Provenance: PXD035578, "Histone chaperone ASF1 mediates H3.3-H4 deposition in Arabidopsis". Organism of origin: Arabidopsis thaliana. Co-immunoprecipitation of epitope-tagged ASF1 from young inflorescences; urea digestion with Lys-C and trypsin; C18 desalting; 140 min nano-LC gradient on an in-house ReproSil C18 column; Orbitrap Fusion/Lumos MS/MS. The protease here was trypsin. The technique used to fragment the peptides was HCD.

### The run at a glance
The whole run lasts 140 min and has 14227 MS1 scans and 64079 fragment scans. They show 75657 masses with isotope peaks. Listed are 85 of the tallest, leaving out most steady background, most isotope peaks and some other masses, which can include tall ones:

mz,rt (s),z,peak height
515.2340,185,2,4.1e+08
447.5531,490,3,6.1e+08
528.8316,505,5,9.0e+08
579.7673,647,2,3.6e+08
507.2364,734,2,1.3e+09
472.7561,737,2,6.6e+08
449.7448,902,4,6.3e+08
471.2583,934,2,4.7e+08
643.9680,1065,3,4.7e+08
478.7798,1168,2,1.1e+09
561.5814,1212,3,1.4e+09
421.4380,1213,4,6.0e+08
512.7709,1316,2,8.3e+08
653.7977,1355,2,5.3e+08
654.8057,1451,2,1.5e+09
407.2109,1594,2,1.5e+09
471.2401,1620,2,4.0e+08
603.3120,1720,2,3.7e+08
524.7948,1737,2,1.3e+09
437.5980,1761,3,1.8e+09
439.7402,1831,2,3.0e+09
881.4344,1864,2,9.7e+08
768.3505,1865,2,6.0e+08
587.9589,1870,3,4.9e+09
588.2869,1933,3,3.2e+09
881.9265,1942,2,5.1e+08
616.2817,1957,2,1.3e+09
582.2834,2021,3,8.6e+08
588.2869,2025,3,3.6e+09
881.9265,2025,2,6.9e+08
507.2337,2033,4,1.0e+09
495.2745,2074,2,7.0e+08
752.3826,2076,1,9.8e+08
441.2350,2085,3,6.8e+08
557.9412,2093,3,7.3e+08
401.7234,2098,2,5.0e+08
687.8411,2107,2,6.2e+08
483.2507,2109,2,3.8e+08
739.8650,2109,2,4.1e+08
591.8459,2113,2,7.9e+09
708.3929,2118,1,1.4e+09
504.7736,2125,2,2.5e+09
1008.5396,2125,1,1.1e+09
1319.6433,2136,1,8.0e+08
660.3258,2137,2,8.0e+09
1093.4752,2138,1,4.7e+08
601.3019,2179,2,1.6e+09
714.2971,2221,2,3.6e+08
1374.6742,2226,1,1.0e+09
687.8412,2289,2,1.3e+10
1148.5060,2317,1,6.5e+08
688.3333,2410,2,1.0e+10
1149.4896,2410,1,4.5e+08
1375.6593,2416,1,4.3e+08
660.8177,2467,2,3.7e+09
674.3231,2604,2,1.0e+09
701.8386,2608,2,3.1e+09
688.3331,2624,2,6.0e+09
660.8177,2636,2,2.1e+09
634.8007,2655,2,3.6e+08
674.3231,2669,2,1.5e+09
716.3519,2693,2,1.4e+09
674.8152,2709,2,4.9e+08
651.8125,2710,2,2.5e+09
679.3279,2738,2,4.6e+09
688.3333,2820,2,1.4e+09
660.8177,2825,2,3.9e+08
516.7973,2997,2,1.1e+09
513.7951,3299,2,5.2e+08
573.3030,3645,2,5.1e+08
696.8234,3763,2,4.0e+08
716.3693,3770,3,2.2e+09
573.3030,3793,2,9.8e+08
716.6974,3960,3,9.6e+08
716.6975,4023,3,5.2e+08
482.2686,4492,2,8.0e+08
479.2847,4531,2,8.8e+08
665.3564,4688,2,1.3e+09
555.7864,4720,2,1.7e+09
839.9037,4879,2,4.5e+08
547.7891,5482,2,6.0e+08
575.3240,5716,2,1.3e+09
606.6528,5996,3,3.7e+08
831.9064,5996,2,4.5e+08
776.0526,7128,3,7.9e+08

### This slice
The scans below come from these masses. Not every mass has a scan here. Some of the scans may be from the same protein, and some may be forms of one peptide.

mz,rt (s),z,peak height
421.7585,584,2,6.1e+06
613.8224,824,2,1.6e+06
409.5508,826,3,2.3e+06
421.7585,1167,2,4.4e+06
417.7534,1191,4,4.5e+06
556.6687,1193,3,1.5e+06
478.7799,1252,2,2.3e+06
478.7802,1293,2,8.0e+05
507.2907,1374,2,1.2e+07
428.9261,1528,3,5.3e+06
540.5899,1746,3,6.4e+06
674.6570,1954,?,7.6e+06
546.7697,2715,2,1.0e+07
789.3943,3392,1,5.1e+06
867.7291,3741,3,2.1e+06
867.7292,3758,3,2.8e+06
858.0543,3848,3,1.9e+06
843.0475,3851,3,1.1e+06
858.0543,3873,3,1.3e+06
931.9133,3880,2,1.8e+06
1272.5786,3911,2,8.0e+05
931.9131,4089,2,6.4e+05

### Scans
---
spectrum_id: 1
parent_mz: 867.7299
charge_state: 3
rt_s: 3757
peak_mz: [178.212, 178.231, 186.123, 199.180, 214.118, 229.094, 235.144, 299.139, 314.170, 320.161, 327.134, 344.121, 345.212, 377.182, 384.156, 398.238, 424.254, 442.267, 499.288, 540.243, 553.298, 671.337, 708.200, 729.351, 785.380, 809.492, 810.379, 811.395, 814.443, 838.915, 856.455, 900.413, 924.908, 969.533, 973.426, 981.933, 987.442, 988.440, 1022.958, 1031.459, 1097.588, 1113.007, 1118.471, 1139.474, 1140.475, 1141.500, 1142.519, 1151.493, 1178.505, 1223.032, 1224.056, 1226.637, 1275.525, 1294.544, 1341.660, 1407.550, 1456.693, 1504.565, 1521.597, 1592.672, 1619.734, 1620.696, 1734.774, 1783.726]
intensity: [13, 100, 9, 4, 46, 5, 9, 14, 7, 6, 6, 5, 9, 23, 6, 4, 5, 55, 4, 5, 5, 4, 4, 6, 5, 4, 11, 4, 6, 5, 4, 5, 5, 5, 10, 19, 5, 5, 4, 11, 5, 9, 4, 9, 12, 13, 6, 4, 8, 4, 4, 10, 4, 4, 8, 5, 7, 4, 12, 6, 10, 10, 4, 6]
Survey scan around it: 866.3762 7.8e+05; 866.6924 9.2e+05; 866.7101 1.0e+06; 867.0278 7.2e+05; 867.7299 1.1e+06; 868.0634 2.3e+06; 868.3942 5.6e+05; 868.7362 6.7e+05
Leading candidate: [+57.0215]-VGYYVNNDYDDEQLREEPPTK (85%)
Marked peaks:
  186.123 a2
  214.118 b2
  229.094 int(NN)
  299.139 int(YY-CO)
  327.134 int(YY)
  344.121 int(NND)
  345.212 y3
  377.182 b3
  384.156 int(GYY)
  424.254 y4-H2O
  442.267 y4
  540.243 b4
  553.298 y5-H2O
  671.337 y11^2
  810.379 y13^2
  856.455 y7
  924.908 y15^2
  969.533 y8
  973.426 y16-NH3^2
  981.933 y16^2
  1022.958 y17-NH3^2
  1031.459 y17^2
  1097.588 y9
  1113.007 y18^2
  1223.032 y20^2
  1226.637 y10
  1341.660 y11
  1456.693 y12
  1504.565 b12
  1619.734 y13
  1734.774 y14

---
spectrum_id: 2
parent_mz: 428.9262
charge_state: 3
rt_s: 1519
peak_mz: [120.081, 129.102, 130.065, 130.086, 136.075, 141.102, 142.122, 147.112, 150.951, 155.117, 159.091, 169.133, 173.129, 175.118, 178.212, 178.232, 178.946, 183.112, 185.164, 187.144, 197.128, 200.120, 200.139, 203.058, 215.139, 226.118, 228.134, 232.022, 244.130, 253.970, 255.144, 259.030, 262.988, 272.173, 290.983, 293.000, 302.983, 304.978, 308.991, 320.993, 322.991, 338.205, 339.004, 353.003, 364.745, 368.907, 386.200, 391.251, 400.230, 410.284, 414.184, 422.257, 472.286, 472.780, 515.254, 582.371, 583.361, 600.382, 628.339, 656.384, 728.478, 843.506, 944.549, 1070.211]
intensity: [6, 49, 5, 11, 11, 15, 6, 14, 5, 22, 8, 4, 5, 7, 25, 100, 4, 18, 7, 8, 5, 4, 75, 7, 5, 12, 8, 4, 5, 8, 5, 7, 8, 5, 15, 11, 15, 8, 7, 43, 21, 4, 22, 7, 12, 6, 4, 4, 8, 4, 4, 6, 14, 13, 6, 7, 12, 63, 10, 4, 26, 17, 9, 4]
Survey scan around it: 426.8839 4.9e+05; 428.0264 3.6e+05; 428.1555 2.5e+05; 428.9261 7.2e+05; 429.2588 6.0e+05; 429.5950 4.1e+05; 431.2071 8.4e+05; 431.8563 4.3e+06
Leading candidate: NILTDKPRVTK (99%)
Marked peaks:
  129.102 y1-H2O
  130.086 y1-NH3
  147.112 y1
  200.139 a2
  228.134 b2
  364.745 y6^2
  422.257 y7^2
  472.780 y8^2
  582.371 y5-H2O
  583.361 y5-NH3
  600.382 y5
  728.478 y6
  843.506 y7
  944.549 y8

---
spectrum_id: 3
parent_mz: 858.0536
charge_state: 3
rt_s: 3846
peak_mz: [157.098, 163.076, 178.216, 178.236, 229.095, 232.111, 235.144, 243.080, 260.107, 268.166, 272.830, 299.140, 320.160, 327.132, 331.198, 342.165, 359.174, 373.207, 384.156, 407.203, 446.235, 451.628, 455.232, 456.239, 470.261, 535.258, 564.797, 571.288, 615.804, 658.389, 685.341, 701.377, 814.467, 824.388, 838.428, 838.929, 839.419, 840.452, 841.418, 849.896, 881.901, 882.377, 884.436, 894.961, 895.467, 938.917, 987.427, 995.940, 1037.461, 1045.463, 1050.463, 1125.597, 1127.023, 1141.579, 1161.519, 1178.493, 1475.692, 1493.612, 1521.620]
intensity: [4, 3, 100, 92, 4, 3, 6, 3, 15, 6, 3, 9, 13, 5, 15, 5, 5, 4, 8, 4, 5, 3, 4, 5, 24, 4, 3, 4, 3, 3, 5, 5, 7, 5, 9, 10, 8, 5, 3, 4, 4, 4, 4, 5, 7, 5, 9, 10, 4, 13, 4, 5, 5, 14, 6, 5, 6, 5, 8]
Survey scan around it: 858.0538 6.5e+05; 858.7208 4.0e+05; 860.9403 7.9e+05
Leading candidate: VGYYVNNDYDDEQLREEPPT[+27.9949]K (85%)
Marked peaks:
  157.098 b2
  320.160 b3
  373.207 y3
  470.261 y4
  685.341 y11^2
  824.388 y13^2
  881.901 y14^2
  884.436 y7
  938.917 y15^2
  987.427 b16^2
  995.940 y16^2
  1045.463 y17^2
  1125.597 y9

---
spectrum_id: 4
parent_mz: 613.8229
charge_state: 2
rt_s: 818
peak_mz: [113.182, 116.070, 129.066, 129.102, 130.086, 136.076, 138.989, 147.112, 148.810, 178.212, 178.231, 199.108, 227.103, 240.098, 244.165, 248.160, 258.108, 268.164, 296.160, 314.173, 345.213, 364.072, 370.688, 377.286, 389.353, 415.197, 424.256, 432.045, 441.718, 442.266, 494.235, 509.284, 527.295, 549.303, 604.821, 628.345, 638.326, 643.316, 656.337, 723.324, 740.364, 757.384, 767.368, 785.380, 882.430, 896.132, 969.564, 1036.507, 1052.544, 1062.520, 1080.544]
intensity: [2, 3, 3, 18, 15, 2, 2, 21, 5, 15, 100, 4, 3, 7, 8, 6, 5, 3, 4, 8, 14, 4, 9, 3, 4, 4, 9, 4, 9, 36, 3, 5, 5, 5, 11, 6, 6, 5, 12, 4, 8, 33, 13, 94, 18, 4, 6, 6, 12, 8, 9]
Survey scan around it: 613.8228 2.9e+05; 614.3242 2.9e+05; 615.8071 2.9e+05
Leading candidate: EQLREEPPTK (99%)
Marked peaks:
  129.102 y1-H2O
  130.086 y1-NH3
  147.112 y1
  199.108 int(PT)
  227.103 int(EP)
  240.098 b2-H2O
  248.160 y2
  258.108 b2
  296.160 int(PPT)
  345.213 y3
  415.197 int(REE)
  424.256 y4-H2O
  441.718 b7^2
  442.266 y4
  509.284 b4-H2O
  527.295 b4
  549.303 y9^2
  604.821 prec-H2O^2
  628.345 a5
  638.326 b5-H2O
  656.337 b5
  757.384 a6
  767.368 b6-H2O
  785.380 b6
  882.430 b7
  1052.544 a9
  1062.520 b9-H2O
  1080.544 b9

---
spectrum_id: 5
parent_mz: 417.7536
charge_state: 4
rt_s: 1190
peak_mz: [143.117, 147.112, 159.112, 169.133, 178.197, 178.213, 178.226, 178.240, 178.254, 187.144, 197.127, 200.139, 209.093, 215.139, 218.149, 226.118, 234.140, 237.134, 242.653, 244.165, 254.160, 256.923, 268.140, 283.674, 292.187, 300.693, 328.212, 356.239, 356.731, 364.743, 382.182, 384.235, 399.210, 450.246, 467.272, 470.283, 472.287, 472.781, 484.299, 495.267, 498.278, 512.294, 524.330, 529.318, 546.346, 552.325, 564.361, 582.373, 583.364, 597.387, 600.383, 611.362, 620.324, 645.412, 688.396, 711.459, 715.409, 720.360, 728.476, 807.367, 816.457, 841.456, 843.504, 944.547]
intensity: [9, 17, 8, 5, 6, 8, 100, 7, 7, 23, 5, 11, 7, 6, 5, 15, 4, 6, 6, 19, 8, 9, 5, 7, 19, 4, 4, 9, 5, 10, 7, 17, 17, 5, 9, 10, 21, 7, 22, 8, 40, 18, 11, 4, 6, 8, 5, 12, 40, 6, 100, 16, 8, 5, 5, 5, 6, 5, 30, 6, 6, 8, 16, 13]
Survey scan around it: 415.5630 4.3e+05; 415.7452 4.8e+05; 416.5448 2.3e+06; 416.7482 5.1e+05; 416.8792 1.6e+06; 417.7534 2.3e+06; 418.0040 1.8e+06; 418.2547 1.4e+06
Compared with scan 2, this peptide measures about 383.23 Da heavier. The peaks in common include that scan's y1, y5, y6, y6^2, y7, y8 and y8^2. Moved by the same mass: that scan's b2 to 611.362 (b5 here).
Leading candidate: VQRNILTDKPRVTK (99%)
Marked peaks:
  147.112 y1
  187.144 int(LT-CO)
  197.127 int(LT-H2O)
  200.139 a2
  215.139 int(LT)
  254.160 int(PR)
  300.693 y5^2
  356.239 a3
  364.743 y6^2
  384.235 b3
  399.210 int(QRN)
  470.283 a4
  472.781 y8^2
  498.278 b4
  512.294 int(QRNI)
  529.318 y9^2
  582.373 y5-H2O
  583.364 a5
  600.383 y5
  611.362 b5
  728.476 y6
  843.504 y7
  944.547 y8

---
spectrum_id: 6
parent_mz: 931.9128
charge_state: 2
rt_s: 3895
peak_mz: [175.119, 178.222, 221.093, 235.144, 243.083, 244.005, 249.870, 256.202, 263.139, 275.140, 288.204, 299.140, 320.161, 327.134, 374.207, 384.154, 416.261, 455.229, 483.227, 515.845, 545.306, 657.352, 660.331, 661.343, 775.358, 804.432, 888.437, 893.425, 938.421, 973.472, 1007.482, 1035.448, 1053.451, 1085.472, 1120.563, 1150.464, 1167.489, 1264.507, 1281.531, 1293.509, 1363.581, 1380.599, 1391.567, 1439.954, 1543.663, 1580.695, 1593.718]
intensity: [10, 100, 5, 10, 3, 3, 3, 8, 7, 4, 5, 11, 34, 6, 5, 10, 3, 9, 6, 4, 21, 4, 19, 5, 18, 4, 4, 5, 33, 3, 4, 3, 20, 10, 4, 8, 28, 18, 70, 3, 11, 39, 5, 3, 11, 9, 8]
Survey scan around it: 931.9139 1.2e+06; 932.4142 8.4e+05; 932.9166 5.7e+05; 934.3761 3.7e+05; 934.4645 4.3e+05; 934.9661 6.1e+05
Leading candidate: VGYYVNNDYDDEQLR (99%)
Marked peaks:
  175.119 y1
  221.093 int(GY)
  235.144 int(YV-CO)
  263.139 int(YV)
  288.204 y2
  299.140 int(YY-CO)
  320.161 b3
  327.134 int(YY)
  384.154 int(GYY)
  416.261 y3
  455.229 a4
  483.227 b4
  545.306 y4
  660.331 y5
  775.358 y6
  938.421 y7
  1053.451 y8
  1150.464 y9-NH3
  1167.489 y9
  1264.507 y10-NH3
  1281.531 y10
  1363.581 y11-NH3
  1380.599 y11
  1543.663 y12

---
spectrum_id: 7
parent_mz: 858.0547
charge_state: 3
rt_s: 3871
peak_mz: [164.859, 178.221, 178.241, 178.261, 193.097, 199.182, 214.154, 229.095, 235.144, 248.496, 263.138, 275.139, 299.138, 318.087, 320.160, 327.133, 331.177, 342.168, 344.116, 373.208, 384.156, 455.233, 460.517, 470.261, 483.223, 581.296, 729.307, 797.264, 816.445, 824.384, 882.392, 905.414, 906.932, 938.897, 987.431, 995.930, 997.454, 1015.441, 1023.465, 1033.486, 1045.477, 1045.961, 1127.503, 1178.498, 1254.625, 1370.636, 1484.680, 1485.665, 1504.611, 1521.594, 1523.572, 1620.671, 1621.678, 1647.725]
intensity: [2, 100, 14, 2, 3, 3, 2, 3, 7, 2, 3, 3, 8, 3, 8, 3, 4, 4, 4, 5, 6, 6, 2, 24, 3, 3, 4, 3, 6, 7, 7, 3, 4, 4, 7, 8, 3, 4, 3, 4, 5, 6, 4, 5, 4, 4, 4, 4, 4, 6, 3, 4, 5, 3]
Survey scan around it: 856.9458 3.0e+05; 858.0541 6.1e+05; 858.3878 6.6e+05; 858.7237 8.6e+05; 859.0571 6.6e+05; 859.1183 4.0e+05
The same precursor as scan 3 and at about the same time. Recurring here: scan 3's b3, b16^2, y3, y4, y13^2, y15^2, y16^2 and y17^2.
Leading candidate: VGYYVNNDYDDEQLREEPPT[+27.9949]K (85%)
Marked peaks:
  320.160 b3
  373.208 y3
  384.156 int(GYY)
  470.261 y4
  483.223 b4
  581.296 y5-H2O
  824.384 y13^2
  938.897 y15^2
  987.431 b16^2
  995.930 y16^2
  1045.477 y17^2
  1254.625 y10
  1484.680 y12
  1647.725 y13

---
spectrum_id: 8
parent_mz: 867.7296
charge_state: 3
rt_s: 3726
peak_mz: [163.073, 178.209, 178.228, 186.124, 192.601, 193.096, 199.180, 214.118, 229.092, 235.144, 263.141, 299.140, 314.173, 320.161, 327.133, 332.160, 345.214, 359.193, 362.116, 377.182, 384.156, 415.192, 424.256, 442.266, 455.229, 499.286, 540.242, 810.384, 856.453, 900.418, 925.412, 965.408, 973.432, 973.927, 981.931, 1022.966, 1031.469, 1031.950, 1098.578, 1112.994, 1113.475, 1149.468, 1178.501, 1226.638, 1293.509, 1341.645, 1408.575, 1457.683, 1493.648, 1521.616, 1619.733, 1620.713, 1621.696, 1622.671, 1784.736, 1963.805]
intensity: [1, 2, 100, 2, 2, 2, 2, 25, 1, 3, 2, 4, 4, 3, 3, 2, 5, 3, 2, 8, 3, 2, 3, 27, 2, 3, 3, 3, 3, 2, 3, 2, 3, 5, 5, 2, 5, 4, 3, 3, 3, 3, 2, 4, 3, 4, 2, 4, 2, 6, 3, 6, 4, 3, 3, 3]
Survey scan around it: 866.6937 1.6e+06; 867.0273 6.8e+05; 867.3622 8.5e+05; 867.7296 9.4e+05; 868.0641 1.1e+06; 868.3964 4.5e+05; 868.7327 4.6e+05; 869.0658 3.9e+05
The same precursor as scan 1. Shared peaks include that scan's y7, y10, y11, y13, y13^2, y16^2, y17^2 and y18^2.
Leading candidate: [+57.0215]-VGYYVNNDYDDEQLREEPPTK (65%)
Marked peaks:
  186.124 a2
  214.118 b2
  345.214 y3
  377.182 b3
  384.156 int(GYY)
  415.192 int(REE)
  424.256 y4-H2O
  442.266 y4
  540.242 b4
  810.384 y13^2
  856.453 y7
  965.408 b8-NH3
  973.432 y16-NH3^2
  973.927 y16-NH3^2 iso1
  981.931 y16^2
  1022.966 y17-NH3^2
  1031.469 y17^2
  1112.994 y18^2
  1226.638 y10
  1341.645 y11
  1619.733 y13

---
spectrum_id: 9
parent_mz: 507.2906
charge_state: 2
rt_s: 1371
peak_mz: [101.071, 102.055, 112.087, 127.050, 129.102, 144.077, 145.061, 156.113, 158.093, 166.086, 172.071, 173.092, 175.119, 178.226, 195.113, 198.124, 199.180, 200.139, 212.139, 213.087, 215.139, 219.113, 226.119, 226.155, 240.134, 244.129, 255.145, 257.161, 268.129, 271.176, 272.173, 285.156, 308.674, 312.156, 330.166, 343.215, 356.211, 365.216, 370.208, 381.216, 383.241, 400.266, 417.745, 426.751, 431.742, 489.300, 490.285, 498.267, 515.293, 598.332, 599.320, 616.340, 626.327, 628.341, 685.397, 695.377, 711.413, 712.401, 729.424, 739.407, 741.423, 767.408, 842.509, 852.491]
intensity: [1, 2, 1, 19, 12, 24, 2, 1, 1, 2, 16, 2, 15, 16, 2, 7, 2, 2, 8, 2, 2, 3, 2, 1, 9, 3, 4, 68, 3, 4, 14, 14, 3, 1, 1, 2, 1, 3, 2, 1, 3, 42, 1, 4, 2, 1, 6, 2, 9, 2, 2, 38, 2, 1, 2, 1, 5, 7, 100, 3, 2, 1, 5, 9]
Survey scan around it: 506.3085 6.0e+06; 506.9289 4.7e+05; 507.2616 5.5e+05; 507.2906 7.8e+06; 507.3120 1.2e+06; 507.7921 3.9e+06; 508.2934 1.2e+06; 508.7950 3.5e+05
Leading candidate: [+57.0215]-NILTDKPR (90%)
Marked peaks:
  112.087 Imm-R-NH3
  144.077 a1
  158.093 y1-NH3
  172.071 b1
  175.119 y1
  215.139 int(LT)
  226.155 int(KP)
  244.129 int(DK)
  255.145 y2-NH3
  257.161 a2
  268.129 b2-NH3
  272.173 y2
  285.156 b2
  308.674 y5^2
  312.156 int(LTD-H2O)
  330.166 int(LTD)
  356.211 y6-H2O^2
  365.216 y6^2
  381.216 b3-NH3
  383.241 y3-NH3
  400.266 y3
  498.267 y4-NH3
  515.293 y4
  598.332 y5-H2O
  599.320 y5-NH3
  616.340 y5
  711.413 y6-H2O
  712.401 y6-NH3
  729.424 y6
  842.509 y7

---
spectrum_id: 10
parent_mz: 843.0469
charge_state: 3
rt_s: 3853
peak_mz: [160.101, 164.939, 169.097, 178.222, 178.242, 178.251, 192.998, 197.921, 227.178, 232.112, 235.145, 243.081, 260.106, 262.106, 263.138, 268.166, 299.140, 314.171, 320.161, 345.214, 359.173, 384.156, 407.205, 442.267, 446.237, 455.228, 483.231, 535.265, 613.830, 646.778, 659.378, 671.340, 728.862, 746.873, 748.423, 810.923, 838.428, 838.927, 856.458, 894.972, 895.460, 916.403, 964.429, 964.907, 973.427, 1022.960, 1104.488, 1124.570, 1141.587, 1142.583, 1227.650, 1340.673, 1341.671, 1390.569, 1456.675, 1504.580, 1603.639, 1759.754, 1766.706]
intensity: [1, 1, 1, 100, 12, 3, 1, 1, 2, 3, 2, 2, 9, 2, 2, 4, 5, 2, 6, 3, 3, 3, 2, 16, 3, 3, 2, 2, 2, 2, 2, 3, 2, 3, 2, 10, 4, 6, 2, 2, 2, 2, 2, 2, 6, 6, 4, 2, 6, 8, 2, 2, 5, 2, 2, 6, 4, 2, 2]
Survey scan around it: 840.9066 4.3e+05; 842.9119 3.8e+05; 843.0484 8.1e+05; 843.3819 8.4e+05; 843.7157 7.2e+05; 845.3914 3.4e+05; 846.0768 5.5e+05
Relative to scan 1, this peptide measures about 74.05 Da lighter. Shared peaks include scan 1's y3, y4, y7, y11, y11^2 and y12.
Leading candidate: VGYYVNN[-17.0265]DYDDEQLREEPPTK (65%) / VGYYVN[-17.0265]NDYDDEQLREEPPTK (5%)
Marked peaks (first sequence):
  320.161 b3
  345.214 y3
  384.156 int(GYY)
  442.267 y4
  455.228 a4
  483.231 b4
  613.830 y10^2
  671.340 y11^2
  728.862 y12^2
  856.458 y7
  916.403 y15^2
  964.429 y16-H2O^2
  964.907 y16-NH3^2
  973.427 y16^2
  1022.960 y17^2
  1104.488 y18^2
  1341.671 y11
  1456.675 y12

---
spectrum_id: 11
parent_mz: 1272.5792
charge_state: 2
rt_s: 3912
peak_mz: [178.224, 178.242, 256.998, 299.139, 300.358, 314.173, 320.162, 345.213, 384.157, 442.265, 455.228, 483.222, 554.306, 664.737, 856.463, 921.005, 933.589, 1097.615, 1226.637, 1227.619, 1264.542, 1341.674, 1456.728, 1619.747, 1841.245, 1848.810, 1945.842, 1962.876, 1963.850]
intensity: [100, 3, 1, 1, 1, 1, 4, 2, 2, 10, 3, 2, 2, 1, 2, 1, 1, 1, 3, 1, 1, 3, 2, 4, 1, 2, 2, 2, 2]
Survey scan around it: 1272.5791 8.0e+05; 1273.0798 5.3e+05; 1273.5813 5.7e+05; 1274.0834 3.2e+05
Compared with scan 1, this peptide measures about 57.02 Da lighter. Recurring here: that scan's y3, y4, y7, y10, y11 and y13. Moved by the same mass: scan 1's b3 to 320.162, b4 to 483.222.
Leading candidate: VGYYVNNDYDDEQLREEPPTK (99%)
Marked peaks:
  320.162 b3
  345.213 y3
  384.157 int(GYY)
  442.265 y4
  455.228 a4
  483.222 b4
  856.463 y7
  1097.615 y9
  1226.637 y10
  1341.674 y11
  1619.747 y13
  1848.810 y15
  1945.842 y16-NH3
  1962.876 y16

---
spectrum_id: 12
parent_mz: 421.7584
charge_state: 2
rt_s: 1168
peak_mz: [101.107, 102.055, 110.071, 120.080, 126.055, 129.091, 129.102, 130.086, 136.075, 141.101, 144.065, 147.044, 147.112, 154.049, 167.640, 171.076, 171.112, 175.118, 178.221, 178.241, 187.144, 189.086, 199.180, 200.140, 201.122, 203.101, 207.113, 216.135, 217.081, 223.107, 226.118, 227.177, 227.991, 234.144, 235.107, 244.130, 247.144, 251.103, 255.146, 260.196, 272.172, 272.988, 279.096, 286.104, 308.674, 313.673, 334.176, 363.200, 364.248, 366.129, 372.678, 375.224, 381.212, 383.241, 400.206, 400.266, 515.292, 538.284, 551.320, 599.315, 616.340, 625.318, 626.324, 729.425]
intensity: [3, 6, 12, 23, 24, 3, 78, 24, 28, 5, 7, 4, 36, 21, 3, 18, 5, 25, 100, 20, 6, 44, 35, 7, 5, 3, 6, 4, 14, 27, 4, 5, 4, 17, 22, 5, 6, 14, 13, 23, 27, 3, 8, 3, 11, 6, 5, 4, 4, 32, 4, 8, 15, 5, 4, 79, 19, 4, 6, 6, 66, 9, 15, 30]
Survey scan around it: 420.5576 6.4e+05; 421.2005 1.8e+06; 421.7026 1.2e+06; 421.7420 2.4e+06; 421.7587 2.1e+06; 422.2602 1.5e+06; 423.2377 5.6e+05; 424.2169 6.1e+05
Against scan 9, the neutral mass is about 171.06 Da lighter. The peaks in common include scan 9's y1, y2, y3, y4, y5, y5^2 and y6.
Leading candidate: ILTDKPR (99%)
Marked peaks:
  101.107 Imm-K
  175.118 y1
  199.180 a2
  227.177 b2
  255.146 y2-NH3
  272.172 y2
  308.674 y5^2
  383.241 y3-NH3
  400.266 y3
  515.292 y4
  599.315 y5-NH3
  616.340 y5
  729.425 y6

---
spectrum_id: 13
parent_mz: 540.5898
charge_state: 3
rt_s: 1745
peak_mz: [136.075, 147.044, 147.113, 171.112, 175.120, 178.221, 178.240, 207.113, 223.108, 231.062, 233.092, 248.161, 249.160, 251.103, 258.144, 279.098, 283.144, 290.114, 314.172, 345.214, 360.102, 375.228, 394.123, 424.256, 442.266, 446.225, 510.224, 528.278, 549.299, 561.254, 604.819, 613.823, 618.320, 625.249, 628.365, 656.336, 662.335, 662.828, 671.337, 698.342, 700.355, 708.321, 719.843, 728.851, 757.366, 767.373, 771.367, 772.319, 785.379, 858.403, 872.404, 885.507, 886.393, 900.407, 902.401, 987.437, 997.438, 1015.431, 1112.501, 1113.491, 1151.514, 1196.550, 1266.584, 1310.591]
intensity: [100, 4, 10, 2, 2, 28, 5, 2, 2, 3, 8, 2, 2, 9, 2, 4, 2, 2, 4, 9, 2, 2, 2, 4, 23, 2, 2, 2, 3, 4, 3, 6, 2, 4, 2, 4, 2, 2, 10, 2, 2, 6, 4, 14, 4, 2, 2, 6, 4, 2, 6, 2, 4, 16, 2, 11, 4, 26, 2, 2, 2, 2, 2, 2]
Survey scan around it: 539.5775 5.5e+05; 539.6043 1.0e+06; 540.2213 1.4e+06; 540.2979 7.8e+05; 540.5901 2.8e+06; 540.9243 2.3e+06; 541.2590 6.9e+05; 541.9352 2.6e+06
Relative to scan 4, this peptide measures about 393.12 Da heavier. The peaks in common include that scan's y1, y2, y3, y4 and y9^2.
Leading candidate: YDDEQLREEPPTK (99%)
Marked peaks:
  136.075 Imm-Y
  147.113 y1
  231.062 int(DD)
  248.161 y2
  251.103 a2
  279.098 b2
  345.214 y3
  360.102 int(DDE)
  394.123 b3
  424.256 y4-H2O
  442.266 y4
  528.278 int(LREE)
  549.299 y9^2
  604.819 y10-H2O^2
  613.823 y10^2
  662.335 y11-H2O^2
  662.828 y11-NH3^2
  671.337 y11^2
  700.355 y6
  719.843 y12-H2O^2
  728.851 y12^2
  902.401 b7-H2O

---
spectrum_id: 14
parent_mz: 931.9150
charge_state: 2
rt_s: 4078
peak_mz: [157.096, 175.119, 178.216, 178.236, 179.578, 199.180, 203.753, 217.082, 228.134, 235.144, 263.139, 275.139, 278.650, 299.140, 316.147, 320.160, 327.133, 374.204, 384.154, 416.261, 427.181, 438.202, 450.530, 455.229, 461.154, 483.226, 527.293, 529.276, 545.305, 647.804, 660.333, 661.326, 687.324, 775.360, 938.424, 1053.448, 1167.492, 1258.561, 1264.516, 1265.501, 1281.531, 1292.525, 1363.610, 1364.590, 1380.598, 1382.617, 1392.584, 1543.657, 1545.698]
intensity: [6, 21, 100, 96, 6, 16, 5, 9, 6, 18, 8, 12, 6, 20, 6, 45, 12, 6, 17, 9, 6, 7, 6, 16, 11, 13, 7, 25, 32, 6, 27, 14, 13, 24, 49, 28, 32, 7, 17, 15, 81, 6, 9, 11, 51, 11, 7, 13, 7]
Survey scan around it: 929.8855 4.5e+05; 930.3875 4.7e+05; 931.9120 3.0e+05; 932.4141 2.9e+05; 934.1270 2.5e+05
Same precursor as scan 6, but 3 min later. The peaks in common include that scan's y5, y6, y7, y8, y9, y10, y11 and y12.
Leading candidate: VGYYVNNDYDDEQLR (99%)
Marked peaks:
  157.096 b2
  175.119 y1
  235.144 int(YV-CO)
  263.139 int(YV)
  299.140 int(YY-CO)
  320.160 b3
  327.133 int(YY)
  384.154 int(GYY)
  416.261 y3
  455.229 a4
  483.226 b4
  527.293 y4-H2O
  545.305 y4
  660.333 y5
  775.360 y6
  938.424 y7
  1053.448 y8
  1167.492 y9
  1264.516 y10-NH3
  1281.531 y10
  1380.598 y11
  1543.657 y12

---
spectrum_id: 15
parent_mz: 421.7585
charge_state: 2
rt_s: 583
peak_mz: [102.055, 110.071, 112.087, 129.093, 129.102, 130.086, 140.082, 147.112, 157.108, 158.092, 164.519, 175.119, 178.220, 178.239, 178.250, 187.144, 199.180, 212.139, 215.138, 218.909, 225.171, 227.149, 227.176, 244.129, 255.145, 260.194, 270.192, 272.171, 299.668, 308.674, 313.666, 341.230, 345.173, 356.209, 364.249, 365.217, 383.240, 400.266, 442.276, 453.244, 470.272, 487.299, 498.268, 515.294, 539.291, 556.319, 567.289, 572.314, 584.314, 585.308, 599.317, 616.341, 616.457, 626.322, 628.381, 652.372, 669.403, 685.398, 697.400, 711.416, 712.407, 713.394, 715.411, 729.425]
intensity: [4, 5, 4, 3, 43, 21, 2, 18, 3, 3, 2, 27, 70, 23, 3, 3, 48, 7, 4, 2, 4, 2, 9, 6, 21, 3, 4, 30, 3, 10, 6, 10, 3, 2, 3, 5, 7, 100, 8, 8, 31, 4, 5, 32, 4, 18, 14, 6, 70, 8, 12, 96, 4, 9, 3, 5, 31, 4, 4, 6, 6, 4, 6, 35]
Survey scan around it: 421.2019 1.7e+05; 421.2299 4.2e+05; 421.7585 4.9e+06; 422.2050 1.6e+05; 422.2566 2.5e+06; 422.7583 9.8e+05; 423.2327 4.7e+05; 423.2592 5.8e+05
The same precursor as scan 12, but 10 min earlier. Shared peaks include that scan's b2, y1, y2, y3, y4, y5, y5^2 and y6.
Leading candidate: ILTDKPR (99%)
Marked peaks:
  112.087 Imm-R-NH3
  157.108 y1-H2O
  158.092 y1-NH3
  175.119 y1
  187.144 int(LT-CO)
  199.180 a2
  215.138 int(LT)
  227.176 b2
  244.129 int(DK)
  255.145 y2-NH3
  272.171 y2
  299.668 y5-H2O^2
  308.674 y5^2
  356.209 y6-H2O^2
  365.217 y6^2
  383.240 y3-NH3
  400.266 y3
  498.268 y4-NH3
  515.294 y4
  599.317 y5-NH3
  616.341 y5
  711.416 y6-H2O
  729.425 y6

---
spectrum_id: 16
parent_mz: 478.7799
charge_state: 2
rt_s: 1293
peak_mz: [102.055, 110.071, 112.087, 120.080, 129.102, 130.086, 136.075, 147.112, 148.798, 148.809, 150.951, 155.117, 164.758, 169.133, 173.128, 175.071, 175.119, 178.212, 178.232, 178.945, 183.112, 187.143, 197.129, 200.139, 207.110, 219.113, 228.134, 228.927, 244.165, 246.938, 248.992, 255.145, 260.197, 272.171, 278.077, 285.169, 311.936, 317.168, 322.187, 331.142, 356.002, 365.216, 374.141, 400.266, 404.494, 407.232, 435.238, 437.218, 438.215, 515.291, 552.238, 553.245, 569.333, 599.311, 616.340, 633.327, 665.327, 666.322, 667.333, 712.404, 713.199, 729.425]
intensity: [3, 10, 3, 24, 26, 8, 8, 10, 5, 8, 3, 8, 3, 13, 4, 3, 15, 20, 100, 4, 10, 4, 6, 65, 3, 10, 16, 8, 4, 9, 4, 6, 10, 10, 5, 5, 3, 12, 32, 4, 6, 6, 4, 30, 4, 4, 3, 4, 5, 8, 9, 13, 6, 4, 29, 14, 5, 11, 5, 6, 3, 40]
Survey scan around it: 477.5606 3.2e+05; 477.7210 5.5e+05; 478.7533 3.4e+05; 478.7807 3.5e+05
Against scan 9, the neutral mass is about 57.02 Da lighter. Shared peaks include scan 9's y1, y2, y3, y4, y5, y6 and y6^2. Shifted by that mass: scan 9's b2 to 228.134.
Leading candidate: NILTDKPR (99%)
Marked peaks:
  112.087 Imm-R-NH3
  175.119 y1
  200.139 a2
  228.134 b2
  255.145 y2-NH3
  272.171 y2
  365.216 y6^2
  400.266 y3
  515.291 y4
  599.311 y5-NH3
  616.340 y5
  712.404 y6-NH3
  729.425 y6

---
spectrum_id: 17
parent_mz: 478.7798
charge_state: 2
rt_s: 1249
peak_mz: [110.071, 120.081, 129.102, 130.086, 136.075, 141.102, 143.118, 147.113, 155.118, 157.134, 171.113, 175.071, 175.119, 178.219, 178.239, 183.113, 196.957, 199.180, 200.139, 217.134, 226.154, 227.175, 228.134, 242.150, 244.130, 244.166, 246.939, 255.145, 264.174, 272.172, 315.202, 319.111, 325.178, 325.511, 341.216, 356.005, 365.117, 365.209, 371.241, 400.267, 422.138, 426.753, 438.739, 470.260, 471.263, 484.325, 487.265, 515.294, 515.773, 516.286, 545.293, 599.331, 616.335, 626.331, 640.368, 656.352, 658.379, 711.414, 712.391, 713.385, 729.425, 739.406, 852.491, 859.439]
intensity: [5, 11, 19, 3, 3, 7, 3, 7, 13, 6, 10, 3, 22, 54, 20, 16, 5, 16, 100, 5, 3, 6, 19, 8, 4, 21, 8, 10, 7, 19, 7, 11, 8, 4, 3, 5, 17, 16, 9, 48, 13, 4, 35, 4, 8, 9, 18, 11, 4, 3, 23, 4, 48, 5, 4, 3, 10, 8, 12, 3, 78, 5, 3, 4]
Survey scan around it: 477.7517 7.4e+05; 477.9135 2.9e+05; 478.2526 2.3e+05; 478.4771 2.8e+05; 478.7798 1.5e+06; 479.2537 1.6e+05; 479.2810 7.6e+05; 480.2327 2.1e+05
Same precursor as scan 16. Recurring here: scan 16's b2, y1, y2, y3, y4, y5 and y6.
Leading candidate: NILTDKPR (99%)
Marked peaks:
  175.119 y1
  199.180 int(IL-CO)
  200.139 a2
  226.154 int(KP)
  227.175 int(IL)
  228.134 b2
  244.130 int(DK)
  255.145 y2-NH3
  272.172 y2
  341.216 b3
  400.267 y3
  515.294 y4
  616.335 y5
  711.414 y6-H2O
  729.425 y6

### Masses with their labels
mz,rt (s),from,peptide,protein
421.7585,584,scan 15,ILTDKPR,ASF1B
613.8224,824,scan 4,EQLREEPPTK,ASF1B
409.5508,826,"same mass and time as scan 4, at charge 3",EQLREEPPTK,ASF1B
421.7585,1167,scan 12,ILTDKPR,ASF1B
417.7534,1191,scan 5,VQRNILTDKPRVTK,ASF1B
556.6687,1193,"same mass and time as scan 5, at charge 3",VQRNILTDKPRVTK,ASF1B
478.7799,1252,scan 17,NILTDKPR,ASF1B
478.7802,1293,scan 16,NILTDKPR,ASF1B
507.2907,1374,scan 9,[+57.0215]-NILTDKPR,ASF1B
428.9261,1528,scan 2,NILTDKPRVTK,ASF1B
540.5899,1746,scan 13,YDDEQLREEPPTK,ASF1B
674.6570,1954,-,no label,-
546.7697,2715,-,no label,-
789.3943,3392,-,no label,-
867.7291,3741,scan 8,[+57.0215]-VGYYVNNDYDDEQLREEPPTK (uncertain),"ASF1B, if the peptide is right"
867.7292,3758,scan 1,[+57.0215]-VGYYVNNDYDDEQLREEPPTK,ASF1B
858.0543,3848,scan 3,VGYYVNNDYDDEQLREEPPT[+27.9949]K,ASF1B
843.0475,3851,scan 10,VGYYVNN[-17.0265]DYDDEQLREEPPTK (uncertain),"ASF1B, if the peptide is right"
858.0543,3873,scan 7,VGYYVNNDYDDEQLREEPPT[+27.9949]K,ASF1B
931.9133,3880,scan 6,VGYYVNNDYDDEQLR,ASF1B
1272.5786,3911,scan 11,VGYYVNNDYDDEQLREEPPTK,ASF1B
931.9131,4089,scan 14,VGYYVNNDYDDEQLR,ASF1B

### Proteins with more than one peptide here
- Scans 1, 2, 3, 4, 5, 6, 7, 9, 11, 12, 13, 14, 15, 16 and 17: 8 peptides of Histone chaperone ASF1B (ASF1B, Q9LS09). These scans cover residues 109-129 and 135-148 of its 218 residues. Scans 8 and 10 may belong here too.